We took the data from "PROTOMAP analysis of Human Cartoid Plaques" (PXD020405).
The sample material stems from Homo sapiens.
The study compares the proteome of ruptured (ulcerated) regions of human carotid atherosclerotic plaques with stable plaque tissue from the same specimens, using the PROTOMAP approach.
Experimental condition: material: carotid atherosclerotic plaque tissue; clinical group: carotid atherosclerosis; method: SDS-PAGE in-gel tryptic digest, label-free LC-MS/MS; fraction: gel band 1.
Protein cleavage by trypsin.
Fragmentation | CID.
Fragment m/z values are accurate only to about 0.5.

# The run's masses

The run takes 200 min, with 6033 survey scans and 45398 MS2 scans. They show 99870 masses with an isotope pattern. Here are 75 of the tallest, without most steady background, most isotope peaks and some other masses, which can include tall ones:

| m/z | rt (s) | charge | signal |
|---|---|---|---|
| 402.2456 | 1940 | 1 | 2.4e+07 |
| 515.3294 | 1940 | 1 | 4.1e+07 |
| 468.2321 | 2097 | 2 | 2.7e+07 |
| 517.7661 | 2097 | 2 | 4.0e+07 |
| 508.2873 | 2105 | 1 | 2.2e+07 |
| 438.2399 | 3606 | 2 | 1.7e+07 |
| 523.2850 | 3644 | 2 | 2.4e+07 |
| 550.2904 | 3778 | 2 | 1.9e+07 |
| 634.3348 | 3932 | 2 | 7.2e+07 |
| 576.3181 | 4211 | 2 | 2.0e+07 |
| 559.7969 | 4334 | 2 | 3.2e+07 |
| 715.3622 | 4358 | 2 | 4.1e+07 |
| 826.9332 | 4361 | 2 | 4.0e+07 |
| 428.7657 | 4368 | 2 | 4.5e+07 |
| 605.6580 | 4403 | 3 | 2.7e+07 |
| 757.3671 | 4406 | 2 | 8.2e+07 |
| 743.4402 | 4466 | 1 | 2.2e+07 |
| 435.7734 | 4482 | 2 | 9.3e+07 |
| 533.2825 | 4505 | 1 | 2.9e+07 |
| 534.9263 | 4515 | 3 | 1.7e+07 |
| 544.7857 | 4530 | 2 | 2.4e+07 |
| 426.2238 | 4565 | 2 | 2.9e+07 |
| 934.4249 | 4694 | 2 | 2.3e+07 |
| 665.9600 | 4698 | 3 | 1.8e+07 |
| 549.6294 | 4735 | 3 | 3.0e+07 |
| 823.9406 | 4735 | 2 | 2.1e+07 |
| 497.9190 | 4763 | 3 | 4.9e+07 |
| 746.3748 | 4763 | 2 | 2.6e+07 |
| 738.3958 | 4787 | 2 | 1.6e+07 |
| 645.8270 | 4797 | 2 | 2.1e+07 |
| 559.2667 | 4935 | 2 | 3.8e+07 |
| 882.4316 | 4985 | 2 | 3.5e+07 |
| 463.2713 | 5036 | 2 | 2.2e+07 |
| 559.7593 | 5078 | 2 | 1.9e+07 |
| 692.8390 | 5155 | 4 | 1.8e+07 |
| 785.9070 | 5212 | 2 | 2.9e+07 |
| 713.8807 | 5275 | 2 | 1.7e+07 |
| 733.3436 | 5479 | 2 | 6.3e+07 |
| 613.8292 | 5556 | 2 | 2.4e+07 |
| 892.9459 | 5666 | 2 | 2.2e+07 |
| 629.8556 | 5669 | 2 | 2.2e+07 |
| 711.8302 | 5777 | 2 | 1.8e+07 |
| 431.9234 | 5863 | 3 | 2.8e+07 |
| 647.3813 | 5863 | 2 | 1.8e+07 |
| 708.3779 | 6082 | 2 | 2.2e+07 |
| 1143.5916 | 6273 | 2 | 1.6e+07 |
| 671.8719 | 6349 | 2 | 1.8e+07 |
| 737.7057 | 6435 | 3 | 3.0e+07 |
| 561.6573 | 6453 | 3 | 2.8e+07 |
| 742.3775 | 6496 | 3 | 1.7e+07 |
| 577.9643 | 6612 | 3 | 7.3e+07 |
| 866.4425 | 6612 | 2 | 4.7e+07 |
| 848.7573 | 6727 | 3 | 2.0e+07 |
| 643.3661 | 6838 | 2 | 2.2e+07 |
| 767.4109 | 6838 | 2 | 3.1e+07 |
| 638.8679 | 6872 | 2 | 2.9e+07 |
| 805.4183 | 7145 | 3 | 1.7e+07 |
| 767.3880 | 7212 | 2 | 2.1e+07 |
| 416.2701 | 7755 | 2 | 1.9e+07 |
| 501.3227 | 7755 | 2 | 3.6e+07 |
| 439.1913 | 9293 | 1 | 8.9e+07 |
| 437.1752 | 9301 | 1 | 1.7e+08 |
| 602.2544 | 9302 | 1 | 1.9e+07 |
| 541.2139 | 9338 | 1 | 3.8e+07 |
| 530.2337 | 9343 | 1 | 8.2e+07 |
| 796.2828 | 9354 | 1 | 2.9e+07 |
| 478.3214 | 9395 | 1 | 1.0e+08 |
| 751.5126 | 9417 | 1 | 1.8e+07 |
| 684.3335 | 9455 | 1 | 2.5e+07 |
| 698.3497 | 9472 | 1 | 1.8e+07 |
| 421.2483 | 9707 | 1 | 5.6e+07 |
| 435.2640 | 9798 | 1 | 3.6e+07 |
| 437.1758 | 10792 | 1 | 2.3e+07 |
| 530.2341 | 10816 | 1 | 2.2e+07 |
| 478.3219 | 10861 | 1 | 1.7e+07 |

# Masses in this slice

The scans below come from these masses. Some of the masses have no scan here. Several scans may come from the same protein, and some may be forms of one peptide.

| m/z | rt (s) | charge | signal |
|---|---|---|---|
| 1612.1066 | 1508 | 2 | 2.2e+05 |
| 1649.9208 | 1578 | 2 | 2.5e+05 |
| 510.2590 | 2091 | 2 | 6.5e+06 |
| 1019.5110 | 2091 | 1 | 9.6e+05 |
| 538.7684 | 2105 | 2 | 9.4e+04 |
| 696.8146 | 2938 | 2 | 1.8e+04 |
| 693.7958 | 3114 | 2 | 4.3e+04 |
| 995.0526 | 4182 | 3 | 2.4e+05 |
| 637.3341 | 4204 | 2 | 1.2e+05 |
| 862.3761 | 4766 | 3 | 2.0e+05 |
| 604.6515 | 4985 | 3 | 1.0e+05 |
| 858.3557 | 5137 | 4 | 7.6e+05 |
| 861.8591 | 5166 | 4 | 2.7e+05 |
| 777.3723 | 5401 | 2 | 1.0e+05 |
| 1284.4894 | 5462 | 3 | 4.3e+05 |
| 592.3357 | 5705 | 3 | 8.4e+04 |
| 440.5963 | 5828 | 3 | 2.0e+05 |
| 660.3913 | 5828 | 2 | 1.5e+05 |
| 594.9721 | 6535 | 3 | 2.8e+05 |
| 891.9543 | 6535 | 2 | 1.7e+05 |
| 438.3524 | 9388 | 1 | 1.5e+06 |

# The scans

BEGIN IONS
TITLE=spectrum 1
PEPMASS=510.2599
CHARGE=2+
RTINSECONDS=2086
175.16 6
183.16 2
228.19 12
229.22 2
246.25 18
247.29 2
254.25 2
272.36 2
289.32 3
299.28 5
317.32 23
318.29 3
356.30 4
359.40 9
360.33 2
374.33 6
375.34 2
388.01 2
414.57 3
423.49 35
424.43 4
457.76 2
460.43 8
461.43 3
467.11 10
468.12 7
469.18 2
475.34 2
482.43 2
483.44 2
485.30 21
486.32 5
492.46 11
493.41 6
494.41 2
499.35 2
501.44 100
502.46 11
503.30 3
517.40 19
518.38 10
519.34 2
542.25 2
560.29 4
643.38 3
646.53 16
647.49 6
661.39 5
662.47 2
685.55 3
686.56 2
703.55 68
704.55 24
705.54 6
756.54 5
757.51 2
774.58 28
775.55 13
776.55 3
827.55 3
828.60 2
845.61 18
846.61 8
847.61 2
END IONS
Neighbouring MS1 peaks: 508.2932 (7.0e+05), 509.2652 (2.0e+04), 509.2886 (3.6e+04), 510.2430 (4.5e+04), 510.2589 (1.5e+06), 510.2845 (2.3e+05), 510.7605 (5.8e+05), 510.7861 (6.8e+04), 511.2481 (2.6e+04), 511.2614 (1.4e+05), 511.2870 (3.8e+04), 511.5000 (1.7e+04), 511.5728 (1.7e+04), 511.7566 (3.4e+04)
Peaks accounted for: 228.19 = b3-H2O, 246.25 = b3 or y2, 289.32 = a4, 299.28 = b4-H2O, 317.32 = b4, 356.30 = b5-H2O, 359.40 = y3, 360.33 = y3 M+1, 374.33 = b5, 375.34 = b5 M+1, 423.49 = y9++, 460.43 = y4, 461.43 = y4 M+1, 467.11 = y10++, 485.30 = b6-H2O, 486.32 = b6-H2O M+1, 499.35 = y5-H2O, 501.44 = precursor-H2O++, 517.40 = y5, 560.29 = b7, 643.38 = b8-H2O, 646.53 = y6, 647.49 = y6 M+1, 661.39 = b8, 662.47 = b8 M+1, 685.55 = y7-H2O, 703.55 = y7, 704.55 = y7 M+1, 774.58 = y8, 775.55 = y8 M+1, 845.61 = y9, 846.61 = y9 M+1
Match: SSAAGEGTLAR
Estimated probability: 99%
Runners-up: none
Source protein: Latent-transforming growth factor beta-binding protein 2 (LTBP2, Q14767)

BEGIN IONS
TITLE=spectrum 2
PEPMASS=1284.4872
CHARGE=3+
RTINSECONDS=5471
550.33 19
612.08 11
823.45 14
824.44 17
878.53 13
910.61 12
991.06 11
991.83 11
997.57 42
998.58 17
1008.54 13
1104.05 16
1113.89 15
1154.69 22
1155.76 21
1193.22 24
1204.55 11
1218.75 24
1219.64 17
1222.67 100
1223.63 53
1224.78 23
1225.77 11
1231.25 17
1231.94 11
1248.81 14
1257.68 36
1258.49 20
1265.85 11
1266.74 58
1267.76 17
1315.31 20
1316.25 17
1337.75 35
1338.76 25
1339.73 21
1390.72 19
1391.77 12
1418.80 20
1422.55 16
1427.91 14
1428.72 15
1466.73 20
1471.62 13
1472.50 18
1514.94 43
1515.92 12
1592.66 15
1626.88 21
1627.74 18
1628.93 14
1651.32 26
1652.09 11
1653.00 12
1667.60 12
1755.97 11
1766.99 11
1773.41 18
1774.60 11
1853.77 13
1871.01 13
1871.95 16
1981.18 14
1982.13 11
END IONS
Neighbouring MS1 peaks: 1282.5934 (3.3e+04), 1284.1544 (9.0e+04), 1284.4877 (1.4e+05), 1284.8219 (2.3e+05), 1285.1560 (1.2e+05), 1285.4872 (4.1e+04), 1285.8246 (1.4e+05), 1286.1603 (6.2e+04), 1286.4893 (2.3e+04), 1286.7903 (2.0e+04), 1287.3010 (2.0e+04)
Peaks accounted for: 550.33 = y5, 823.45 = y7, 824.44 = b7, 910.61 = y8, 991.06 = b18++, 997.57 = y9, 998.58 = y9 M+1, 1008.54 = b9, 1104.05 = b20-H2O++, 1154.69 = y31+++, 1193.22 = b21++ or y32+++, 1218.75 = b11, 1219.64 = b11 M+1, 1222.67 = y21-H2O++, 1223.63 = y11, 1224.78 = y11 M+1, 1231.94 = y21++, 1248.81 = b22-H2O++, 1257.68 = b22++ or b12-H2O, 1315.31 = b23++, 1390.72 = b13, 1391.77 = b13 M+1, 1422.55 = y25++, 1471.62 = b26++, 1514.94 = y27++, 1592.66 = y28++, 1627.74 = y14, 1628.93 = y14 M+1, 1773.41 = b32++
Match: DC(+57.02)DGGYRPSPLGDSC(+57.02)EDVDEC(+57.02)EDPQ(+0.98)SSC(+57.02)LGGEC(+57.02)K
Estimated probability: 20%
Runners-up: DC(+57.02)DGGYRPSPLGDSC(+57.02)EDVDEC(+57.02)EDPQSSC(+57.02)LGGEC(+57.02)K as its M+1 isotope [15%]; DC(+57.02)DGGYR(+0.98)PSPLGDSC(+57.02)EDVDEC(+57.02)EDPQSSC(+57.02)LGGEC(+57.02)K [15%]
Source protein: Latent-transforming growth factor beta-binding protein 2 (LTBP2, Q14767), if the peptide is right

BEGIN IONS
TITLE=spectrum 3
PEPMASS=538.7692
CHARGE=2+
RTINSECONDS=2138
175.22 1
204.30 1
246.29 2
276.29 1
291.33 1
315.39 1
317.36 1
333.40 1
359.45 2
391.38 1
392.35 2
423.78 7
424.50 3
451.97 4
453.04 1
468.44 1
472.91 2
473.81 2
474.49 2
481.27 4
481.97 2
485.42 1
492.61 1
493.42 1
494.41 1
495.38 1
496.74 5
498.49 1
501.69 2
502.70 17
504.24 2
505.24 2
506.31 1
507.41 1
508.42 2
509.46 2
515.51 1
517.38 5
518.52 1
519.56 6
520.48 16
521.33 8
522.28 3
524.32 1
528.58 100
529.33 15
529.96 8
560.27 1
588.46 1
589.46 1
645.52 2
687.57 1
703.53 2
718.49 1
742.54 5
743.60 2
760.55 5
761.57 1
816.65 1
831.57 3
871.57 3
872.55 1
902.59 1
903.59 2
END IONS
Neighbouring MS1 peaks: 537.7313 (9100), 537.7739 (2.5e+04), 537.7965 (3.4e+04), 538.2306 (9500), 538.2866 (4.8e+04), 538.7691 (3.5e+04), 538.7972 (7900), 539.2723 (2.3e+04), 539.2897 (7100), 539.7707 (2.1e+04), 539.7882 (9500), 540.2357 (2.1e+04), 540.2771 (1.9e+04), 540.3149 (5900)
Peaks accounted for: 451.97 = y9++, 517.38 = y5, 518.52 = y5 M+1, 529.33 = precursor-H2O++, 742.54 = y7-H2O, 743.60 = y7-H2O M+1, 760.55 = y7, 761.57 = y7 M+1
Match: SSAAGE(+57.02)GTLAR
Estimated probability: 40%
Runners-up: none
Source protein: Latent-transforming growth factor beta-binding protein 2 (LTBP2, Q14767), if the peptide is right

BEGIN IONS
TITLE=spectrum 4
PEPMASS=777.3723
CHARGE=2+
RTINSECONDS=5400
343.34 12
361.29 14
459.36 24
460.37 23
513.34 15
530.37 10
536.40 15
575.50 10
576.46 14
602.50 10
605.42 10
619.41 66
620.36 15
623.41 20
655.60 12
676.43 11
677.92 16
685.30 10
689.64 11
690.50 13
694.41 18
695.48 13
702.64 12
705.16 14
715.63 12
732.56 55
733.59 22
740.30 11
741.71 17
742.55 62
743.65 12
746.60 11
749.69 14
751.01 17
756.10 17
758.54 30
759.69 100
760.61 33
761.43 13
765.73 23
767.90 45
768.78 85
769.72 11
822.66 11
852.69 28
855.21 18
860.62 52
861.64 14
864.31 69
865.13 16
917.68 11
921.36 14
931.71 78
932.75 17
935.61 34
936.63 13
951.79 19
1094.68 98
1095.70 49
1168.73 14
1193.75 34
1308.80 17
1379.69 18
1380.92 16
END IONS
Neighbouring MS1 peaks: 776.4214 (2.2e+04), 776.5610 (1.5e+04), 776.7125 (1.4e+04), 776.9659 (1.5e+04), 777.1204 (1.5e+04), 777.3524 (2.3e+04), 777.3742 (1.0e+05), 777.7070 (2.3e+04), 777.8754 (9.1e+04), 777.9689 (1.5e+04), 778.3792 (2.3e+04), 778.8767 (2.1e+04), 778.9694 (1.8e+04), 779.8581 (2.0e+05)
Peaks accounted for: 343.34 = b3-H2O, 361.29 = b3, 459.36 = y4, 460.37 = b4, 605.42 = b5-H2O, 619.41 = y5, 620.36 = y5 M+1, 623.41 = b5, 676.43 = b6-H2O, 690.50 = y11++, 694.41 = b6, 732.56 = y6, 733.59 = y6 M+1, 768.78 = precursor-H2O++, 860.62 = y7, 861.64 = y7 M+1, 931.71 = y8, 932.75 = y8 M+1, 935.61 = b8, 936.63 = b8 M+1, 1094.68 = y9, 1193.75 = y10, 1308.80 = b11, 1379.69 = b12 or y11
Match: SSE(+57.02)VYAQLC(+57.02)NVAR
Estimated probability: 70%
Runners-up: none
Source protein: Latent-transforming growth factor beta-binding protein 2 (LTBP2, Q14767), if the peptide is right

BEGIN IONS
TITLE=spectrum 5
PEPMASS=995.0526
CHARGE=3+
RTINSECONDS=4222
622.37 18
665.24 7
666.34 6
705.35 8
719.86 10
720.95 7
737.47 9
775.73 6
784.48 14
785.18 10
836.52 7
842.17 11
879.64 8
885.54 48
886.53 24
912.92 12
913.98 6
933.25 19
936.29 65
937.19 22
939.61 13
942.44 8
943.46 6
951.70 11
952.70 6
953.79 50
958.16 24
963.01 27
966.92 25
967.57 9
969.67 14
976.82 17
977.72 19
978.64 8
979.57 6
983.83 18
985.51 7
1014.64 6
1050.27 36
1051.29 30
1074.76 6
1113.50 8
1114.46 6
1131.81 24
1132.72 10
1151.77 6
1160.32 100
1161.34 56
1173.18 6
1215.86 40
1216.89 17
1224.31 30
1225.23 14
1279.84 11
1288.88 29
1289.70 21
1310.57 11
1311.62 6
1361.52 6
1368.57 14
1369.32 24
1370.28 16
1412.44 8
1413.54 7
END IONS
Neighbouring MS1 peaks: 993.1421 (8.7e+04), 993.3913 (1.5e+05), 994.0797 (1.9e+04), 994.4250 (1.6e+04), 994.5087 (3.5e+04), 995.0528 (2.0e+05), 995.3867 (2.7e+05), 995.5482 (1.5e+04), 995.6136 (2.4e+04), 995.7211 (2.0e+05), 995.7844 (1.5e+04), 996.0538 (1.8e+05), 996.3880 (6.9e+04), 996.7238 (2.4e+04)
Peaks accounted for: 622.37 = y5, 665.24 = b5, 719.86 = y12++, 737.47 = y6, 784.48 = y13++, 836.52 = y7, 842.17 = y14++, 885.54 = y15++, 912.92 = y23+++, 936.29 = y16++, 985.51 = y17++, 1050.27 = y18++, 1113.50 = b9, 1114.46 = b9 M+1, 1131.81 = y19++, 1160.32 = y20++, 1224.31 = y21++, 1288.88 = y22++, 1310.57 = y11, 1311.62 = y11 M+1, 1361.52 = b23++, 1368.57 = y23++, 1412.44 = y24++
Match: C(+57.02)SC(+57.02)EQGYEVTSDEKGC(+71.04)QDVDEC(+57.02)ASR
Estimated probability: 70%
Runners-up: none
Source protein: Latent-transforming growth factor beta-binding protein 2 (LTBP2, Q14767), if the peptide is right

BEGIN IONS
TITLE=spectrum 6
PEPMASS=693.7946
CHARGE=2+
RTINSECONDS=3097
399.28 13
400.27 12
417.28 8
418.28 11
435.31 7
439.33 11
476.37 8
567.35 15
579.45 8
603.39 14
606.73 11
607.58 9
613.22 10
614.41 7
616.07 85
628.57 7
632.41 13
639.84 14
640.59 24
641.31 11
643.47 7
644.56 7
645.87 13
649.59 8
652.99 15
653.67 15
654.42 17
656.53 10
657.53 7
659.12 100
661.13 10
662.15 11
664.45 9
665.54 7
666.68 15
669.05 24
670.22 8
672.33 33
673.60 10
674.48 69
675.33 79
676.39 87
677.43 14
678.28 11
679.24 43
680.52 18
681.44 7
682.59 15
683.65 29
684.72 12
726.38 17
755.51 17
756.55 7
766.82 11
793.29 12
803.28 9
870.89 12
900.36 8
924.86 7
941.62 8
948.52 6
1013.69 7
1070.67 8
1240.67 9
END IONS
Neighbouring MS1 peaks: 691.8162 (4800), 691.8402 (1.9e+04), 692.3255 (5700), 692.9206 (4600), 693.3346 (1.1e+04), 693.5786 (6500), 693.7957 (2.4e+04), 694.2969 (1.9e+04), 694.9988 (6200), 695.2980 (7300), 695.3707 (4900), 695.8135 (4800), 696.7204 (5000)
Peaks accounted for: 418.28 = a4, 439.33 = y3, 567.35 = y5, 616.07 = y10++, 632.41 = b5, 654.42 = y6, 755.51 = y7, 756.55 = y7 M+1, 941.62 = y8, 948.52 = b9, 1070.67 = y9, 1240.67 = b11
Match: GVC(+57.02)EE(+57.02)TSGAYEK
Estimated probability: 65%
Runners-up: GVC(+57.02)E(+57.02)ETSGAYEK [10%]
Source protein: Protein AMBP (AMBP, P02760), if the peptide is right

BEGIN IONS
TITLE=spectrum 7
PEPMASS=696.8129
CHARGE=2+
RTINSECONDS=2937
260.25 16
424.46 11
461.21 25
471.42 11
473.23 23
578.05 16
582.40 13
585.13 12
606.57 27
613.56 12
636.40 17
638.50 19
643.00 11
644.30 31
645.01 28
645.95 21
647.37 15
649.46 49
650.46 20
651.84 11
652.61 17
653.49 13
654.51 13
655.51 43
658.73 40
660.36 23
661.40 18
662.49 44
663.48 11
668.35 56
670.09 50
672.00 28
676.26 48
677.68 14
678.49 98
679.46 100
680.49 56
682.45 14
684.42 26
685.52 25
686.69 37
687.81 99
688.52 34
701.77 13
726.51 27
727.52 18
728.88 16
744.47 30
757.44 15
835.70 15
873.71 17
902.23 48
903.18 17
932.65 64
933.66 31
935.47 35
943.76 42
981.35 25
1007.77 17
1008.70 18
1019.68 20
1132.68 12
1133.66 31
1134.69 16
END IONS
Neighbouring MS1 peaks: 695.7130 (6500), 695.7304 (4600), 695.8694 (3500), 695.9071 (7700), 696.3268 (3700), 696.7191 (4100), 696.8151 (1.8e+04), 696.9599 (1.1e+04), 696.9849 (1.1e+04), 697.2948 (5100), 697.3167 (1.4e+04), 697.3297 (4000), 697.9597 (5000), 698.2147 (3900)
Peaks accounted for: 260.25 = b2, 424.46 = y4, 461.21 = b4, 647.37 = y11++, 649.46 = y6, 650.46 = y6 M+1, 687.81 = precursor-H2O++, 726.51 = b6-H2O, 744.47 = b6, 835.70 = y7, 932.65 = y8, 933.66 = y8 M+1, 1019.68 = y9, 1132.68 = b9, 1133.66 = y10, 1134.69 = y10 M+1
Match: VC(+57.02)NSPE(+57.02)PQYGGK
Estimated probability: 90%
Runners-up: none
Source protein: Thrombospondin-2 (THBS2, P35442)

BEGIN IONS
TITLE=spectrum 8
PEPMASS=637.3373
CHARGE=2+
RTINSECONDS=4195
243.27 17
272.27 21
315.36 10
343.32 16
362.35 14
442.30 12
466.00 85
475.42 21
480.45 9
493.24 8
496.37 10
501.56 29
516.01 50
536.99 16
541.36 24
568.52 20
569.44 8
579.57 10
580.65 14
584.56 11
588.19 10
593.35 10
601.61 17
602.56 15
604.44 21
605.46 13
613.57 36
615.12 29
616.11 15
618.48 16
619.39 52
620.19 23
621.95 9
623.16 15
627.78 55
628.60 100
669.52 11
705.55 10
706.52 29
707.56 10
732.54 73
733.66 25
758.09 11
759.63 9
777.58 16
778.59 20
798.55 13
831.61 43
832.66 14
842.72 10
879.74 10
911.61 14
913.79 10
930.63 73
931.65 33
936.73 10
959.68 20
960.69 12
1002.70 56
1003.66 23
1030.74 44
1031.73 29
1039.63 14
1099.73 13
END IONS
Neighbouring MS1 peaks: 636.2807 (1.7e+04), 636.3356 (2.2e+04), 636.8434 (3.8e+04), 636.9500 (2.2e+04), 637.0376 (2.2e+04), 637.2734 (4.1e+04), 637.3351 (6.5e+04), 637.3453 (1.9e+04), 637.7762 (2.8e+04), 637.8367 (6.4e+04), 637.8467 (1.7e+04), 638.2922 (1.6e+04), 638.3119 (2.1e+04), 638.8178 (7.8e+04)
Peaks accounted for: 243.27 = b2, 362.35 = y3, 442.30 = b4, 475.42 = y4, 480.45 = y8++, 516.01 = y9++, 541.36 = b5, 580.65 = y10++, 604.44 = y5, 627.78 = precursor-H2O++, 669.52 = b6, 732.54 = y6, 733.66 = y6 M+1, 798.55 = b7, 831.61 = y7, 832.66 = y7 M+1, 911.61 = b8, 959.68 = y8, 960.69 = y8 M+1, 1030.74 = y9, 1031.73 = y9 M+1, 1039.63 = b9
Match: LEAQVQELQSK as its M+1 isotope
Estimated probability: 90%
Runners-up: none
Source protein: Myosin-11 (MYH11, P35749)

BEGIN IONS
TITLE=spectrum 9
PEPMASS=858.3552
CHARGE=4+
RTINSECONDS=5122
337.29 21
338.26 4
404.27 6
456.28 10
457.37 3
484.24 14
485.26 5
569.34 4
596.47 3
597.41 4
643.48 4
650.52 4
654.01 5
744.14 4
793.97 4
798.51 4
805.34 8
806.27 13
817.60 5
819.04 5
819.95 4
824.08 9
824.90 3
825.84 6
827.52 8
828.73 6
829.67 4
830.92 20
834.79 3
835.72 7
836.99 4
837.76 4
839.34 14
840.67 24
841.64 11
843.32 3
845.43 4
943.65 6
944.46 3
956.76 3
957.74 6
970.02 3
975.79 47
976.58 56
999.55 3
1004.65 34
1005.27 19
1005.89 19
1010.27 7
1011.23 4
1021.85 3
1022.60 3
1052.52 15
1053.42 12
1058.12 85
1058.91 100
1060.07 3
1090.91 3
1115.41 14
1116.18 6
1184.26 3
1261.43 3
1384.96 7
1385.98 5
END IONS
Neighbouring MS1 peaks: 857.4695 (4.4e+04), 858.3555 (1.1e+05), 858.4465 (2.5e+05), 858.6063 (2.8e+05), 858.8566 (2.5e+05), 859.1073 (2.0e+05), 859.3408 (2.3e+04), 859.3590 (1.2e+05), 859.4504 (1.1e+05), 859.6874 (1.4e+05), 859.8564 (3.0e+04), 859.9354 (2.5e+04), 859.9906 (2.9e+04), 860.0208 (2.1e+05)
Peaks accounted for: 404.27 = y3, 806.27 = b7-H2O, 824.08 = b7, 824.90 = b7 M+1, 975.79 = y24+++, 1004.65 = y25+++, 1005.27 = b17++, 1058.12 = y26+++, 1115.41 = y18++
Match: C(+57.02)VC(+57.02)SPGYQLHPSQAYC(+57.02)TDDNEC(+57.02)LRDPC(+57.02)K
Estimated probability: 99%
Runners-up: none
Source protein: Latent-transforming growth factor beta-binding protein 2 (LTBP2, Q14767)

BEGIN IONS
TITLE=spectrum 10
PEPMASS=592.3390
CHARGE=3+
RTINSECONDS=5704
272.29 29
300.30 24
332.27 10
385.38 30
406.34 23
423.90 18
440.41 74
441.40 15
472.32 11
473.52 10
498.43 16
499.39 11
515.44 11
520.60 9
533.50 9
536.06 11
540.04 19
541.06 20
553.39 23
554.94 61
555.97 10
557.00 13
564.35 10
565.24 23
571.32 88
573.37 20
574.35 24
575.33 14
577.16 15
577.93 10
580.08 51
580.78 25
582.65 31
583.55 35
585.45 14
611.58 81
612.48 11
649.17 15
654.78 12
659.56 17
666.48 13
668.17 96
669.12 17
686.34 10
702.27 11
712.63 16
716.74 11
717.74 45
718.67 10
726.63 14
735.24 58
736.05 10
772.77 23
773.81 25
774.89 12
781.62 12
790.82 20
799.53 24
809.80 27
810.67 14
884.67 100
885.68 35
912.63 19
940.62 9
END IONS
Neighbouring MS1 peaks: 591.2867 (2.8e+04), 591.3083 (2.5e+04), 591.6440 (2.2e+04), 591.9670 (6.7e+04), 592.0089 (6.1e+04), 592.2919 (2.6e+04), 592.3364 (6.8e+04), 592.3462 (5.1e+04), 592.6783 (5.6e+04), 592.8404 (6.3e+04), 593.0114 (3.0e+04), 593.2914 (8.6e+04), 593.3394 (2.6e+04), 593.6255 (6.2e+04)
Peaks accounted for: 423.90 = b8++, 440.41 = y4, 441.40 = y4 M+1, 553.39 = y5, 554.94 = b10++, 571.32 = y10++, 611.58 = b11++, 649.17 = y11++, 666.48 = y6, 668.17 = b12++, 716.74 = b13++, 717.74 = y12++, 809.80 = y14++
Match: GVALHRPDVYLLPPAR as its M+1 isotope
Estimated probability: 55%
Runners-up: none
Source protein: Immunoglobulin heavy constant mu (IGHM, P01871) (or a close relative), if the peptide is right

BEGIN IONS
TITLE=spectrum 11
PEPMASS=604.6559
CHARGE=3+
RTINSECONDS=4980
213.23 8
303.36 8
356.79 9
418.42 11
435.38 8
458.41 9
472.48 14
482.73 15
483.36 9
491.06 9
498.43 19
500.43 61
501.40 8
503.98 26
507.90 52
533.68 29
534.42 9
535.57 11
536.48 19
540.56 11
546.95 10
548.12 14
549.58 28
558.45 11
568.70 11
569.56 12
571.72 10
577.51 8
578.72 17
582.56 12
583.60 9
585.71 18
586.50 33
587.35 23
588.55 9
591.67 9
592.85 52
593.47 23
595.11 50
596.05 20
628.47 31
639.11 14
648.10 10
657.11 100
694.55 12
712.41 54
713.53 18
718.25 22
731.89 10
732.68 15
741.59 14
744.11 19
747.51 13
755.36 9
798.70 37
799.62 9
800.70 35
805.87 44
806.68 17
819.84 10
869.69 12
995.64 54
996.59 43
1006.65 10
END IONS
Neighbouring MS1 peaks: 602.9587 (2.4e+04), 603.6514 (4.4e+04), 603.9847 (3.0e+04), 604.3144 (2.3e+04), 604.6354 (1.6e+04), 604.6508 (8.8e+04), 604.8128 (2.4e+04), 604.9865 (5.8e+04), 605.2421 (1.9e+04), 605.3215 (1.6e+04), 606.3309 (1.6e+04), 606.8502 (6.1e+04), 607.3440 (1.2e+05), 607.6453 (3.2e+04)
Peaks accounted for: 435.38 = y8++, 472.48 = b8++, 483.36 = y4-NH3, 500.43 = y4, 501.40 = y4 M+1, 507.90 = b9++, 533.68 = y10++, 536.48 = b10++, 592.85 = b11++, 628.47 = y5, 657.11 = b12++, 741.59 = y6, 747.51 = b6, 755.36 = y14++ or b14++, 798.70 = y7, 799.62 = y7 M+1, 819.84 = b15++, 869.69 = y8
Match: FREQDAPVAGLQPVER
Estimated probability: 90%
Runners-up: none
Source protein: Latent-transforming growth factor beta-binding protein 2 (LTBP2, Q14767)

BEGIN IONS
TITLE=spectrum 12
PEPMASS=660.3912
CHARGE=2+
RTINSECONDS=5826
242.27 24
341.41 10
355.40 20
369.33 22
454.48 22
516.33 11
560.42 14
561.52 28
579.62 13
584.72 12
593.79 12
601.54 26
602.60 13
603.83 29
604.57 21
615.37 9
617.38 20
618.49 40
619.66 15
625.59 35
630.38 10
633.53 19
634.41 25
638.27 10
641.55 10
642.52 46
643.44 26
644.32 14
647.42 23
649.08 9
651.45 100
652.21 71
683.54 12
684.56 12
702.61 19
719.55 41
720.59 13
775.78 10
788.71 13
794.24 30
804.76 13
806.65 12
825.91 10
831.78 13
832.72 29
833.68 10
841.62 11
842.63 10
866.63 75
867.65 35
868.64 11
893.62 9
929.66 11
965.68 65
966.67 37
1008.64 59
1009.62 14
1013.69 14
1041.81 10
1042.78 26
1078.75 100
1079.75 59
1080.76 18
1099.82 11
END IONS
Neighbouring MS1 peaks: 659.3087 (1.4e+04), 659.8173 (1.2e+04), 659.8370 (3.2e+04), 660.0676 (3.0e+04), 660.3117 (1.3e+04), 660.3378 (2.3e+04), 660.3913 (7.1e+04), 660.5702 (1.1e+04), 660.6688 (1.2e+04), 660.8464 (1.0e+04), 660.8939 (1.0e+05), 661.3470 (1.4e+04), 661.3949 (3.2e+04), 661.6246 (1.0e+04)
Peaks accounted for: 242.27 = b2, 355.40 = b3, 454.48 = b4, 601.54 = b5, 602.60 = b5 M+1, 618.49 = y5, 619.66 = y5 M+1, 651.45 = precursor-H2O++, 702.61 = b6, 719.55 = y6, 720.59 = y6 M+1, 866.63 = y7, 867.65 = y7 M+1, 965.68 = y8, 966.67 = y8 M+1, 1013.69 = b9, 1078.75 = y9, 1079.75 = y9 M+1
Match: IKIVFTPTIC(+57.02)K
Estimated probability: 99%
Runners-up: none
Source protein: Latent-transforming growth factor beta-binding protein 2 (LTBP2, Q14767)

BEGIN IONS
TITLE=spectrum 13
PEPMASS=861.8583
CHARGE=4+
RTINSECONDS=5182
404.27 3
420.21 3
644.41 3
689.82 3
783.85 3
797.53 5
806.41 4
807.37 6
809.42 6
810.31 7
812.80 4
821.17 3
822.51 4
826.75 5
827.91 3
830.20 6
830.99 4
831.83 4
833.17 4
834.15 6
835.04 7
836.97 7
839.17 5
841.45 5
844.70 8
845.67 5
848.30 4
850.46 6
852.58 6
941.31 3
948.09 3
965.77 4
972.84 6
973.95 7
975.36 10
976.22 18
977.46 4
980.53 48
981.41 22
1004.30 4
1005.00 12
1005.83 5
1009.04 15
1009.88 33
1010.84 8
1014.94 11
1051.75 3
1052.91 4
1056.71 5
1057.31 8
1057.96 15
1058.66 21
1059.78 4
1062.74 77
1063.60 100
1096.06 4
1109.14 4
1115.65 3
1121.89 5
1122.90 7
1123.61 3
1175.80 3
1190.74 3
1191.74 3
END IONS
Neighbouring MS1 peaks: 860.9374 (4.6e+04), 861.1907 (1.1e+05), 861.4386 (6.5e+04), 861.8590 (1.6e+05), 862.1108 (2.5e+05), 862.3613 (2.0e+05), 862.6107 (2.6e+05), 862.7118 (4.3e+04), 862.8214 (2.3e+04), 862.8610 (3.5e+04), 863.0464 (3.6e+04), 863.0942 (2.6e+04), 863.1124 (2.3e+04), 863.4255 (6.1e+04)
Peaks accounted for: nothing assigned
Match: not identified

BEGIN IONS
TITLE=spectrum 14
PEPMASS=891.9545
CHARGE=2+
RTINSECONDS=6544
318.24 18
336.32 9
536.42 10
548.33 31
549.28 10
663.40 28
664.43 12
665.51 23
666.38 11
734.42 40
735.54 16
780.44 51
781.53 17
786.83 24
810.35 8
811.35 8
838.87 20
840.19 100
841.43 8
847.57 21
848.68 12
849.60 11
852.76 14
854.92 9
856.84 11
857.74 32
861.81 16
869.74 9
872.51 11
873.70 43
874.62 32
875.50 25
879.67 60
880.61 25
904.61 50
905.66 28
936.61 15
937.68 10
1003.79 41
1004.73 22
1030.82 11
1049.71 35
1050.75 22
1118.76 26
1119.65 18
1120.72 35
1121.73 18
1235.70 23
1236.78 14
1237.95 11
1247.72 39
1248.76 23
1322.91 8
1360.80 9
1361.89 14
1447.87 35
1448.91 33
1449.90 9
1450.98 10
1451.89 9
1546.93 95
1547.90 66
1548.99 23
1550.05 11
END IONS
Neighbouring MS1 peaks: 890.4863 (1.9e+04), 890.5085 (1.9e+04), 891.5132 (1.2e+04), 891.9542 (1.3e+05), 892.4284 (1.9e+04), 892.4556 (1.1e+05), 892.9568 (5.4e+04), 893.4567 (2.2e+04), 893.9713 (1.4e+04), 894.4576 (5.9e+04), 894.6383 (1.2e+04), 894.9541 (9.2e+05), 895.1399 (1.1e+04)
Peaks accounted for: 318.24 = b3-H2O, 336.32 = b3, 536.42 = b5, 548.33 = y4, 549.28 = y4 M+1, 663.40 = y5, 664.43 = y5 M+1, 665.51 = b6, 666.38 = b6 M+1, 734.42 = y6, 735.54 = y6 M+1, 780.44 = b7, 781.53 = b7 M+1, 847.57 = y7, 848.68 = y7 M+1, 879.67 = b8, 880.61 = b8 M+1, 904.61 = y8, 905.66 = y8 M+1, 936.61 = b9, 937.68 = b9 M+1, 1003.79 = y9, 1004.73 = y9 M+1, 1049.71 = b10, 1050.75 = b10 M+1, 1118.76 = y10, 1119.65 = y10 M+1, 1120.72 = b11, 1121.73 = b11 M+1, 1235.70 = b12, 1236.78 = b12 M+1, 1247.72 = y11, 1248.76 = y11 M+1, 1322.91 = b13, 1360.80 = y12, 1447.87 = y13, 1448.91 = y13 M+1, 1450.98 = b14, 1451.89 = b14 M+1, 1546.93 = y14, 1547.90 = y14 M+1
Match: HVVSLEDVGLADSQWK
Estimated probability: 99%
Runners-up: none
Source protein: Thrombospondin-2 (THBS2, P35442)

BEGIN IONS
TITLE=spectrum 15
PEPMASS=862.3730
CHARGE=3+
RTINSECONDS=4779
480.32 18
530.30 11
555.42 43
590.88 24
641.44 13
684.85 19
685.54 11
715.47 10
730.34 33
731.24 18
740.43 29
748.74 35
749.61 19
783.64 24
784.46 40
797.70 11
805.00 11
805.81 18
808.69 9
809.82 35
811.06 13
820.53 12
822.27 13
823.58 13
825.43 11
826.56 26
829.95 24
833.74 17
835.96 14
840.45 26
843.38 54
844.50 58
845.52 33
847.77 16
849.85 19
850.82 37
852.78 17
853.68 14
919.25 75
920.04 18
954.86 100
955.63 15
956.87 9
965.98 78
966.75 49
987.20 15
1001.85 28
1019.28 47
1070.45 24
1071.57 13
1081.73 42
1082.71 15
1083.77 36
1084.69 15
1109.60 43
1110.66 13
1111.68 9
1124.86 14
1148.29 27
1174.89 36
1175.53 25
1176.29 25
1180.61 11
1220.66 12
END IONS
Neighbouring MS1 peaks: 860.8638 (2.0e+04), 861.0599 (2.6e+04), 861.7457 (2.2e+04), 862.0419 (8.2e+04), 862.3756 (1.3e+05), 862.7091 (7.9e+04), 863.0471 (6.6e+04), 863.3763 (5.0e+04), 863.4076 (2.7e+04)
Peaks accounted for: 555.42 = y9++, 590.88 = y10++, 641.44 = y11++, 684.85 = y12++, 805.81 = y14++, 919.25 = y16++, 954.86 = y17++, 1019.28 = y18++, 1070.45 = b9-H2O, 1071.57 = b9-H2O M+1, 1083.77 = y19++, 1109.60 = y9, 1110.66 = y9 M+1, 1180.61 = y10
Match: EC(+57.02)EEEAINIQ(+0.98)STAPEEEHESPR
Estimated probability: 85%
Runners-up: EC(+57.02)EEEAIN(+0.98)IQSTAPEEEHESPR [5%]; EC(+57.02)EEEAINIQSTAPEEEHESPR as its M+1 isotope [5%]
Source protein: Utrophin (UTRN, P46939)

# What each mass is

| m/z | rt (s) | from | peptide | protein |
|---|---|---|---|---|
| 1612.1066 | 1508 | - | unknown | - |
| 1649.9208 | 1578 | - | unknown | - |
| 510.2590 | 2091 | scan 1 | SSAAGEGTLAR | LTBP2 |
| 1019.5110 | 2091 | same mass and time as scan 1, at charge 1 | SSAAGEGTLAR | LTBP2 |
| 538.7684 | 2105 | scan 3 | SSAAGE(+57.02)GTLAR (only a guess) | LTBP2, if the peptide is right |
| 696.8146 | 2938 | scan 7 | VC(+57.02)NSPE(+57.02)PQYGGK | THBS2 |
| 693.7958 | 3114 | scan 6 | GVC(+57.02)EE(+57.02)TSGAYEK (uncertain) | AMBP, if the peptide is right |
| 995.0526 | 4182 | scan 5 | C(+57.02)SC(+57.02)EQGYEVTSDEKGC(+71.04)QDVDEC(+57.02)ASR (uncertain) | LTBP2, if the peptide is right |
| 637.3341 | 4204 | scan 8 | LEAQVQELQSK as its M+1 isotope | MYH11 |
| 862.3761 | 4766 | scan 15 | EC(+57.02)EEEAINIQ(+0.98)STAPEEEHESPR (modification uncertain) | UTRN |
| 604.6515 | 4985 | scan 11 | FREQDAPVAGLQPVER | LTBP2 |
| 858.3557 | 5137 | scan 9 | C(+57.02)VC(+57.02)SPGYQLHPSQAYC(+57.02)TDDNEC(+57.02)LRDPC(+57.02)K | LTBP2 |
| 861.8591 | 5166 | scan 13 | unknown | - |
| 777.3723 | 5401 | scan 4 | SSE(+57.02)VYAQLC(+57.02)NVAR (uncertain) | LTBP2, if the peptide is right |
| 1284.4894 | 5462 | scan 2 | DC(+57.02)DGGYRPSPLGDSC(+57.02)EDVDEC(+57.02)EDPQ(+0.98)SSC(+57.02)LGGEC(+57.02)K (only a guess) | LTBP2, if the peptide is right |
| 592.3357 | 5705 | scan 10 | GVALHRPDVYLLPPAR as its M+1 isotope (uncertain) | IGHM (or a close relative), if the peptide is right |
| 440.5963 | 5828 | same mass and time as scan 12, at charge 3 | IKIVFTPTIC(+57.02)K | LTBP2 |
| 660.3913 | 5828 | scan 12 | IKIVFTPTIC(+57.02)K | LTBP2 |
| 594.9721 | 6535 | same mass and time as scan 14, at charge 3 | HVVSLEDVGLADSQWK | THBS2 |
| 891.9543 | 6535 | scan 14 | HVVSLEDVGLADSQWK | THBS2 |
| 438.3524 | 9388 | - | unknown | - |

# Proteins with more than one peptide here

- Scans 1, 9, 11 and 12: 4 peptides of Latent-transforming growth factor beta-binding protein 2 (LTBP2, Q14767). These scans cover residues 72-87, 249-259, 351-361 and 870-897 of its 1821 residues. Scans 2, 3, 4 and 5 may belong here too.
- Scans 7 and 14: 2 peptides of Thrombospondin-2 (THBS2, P35442). These scans cover residues 135-150 and 520-531 of its 1172 residues.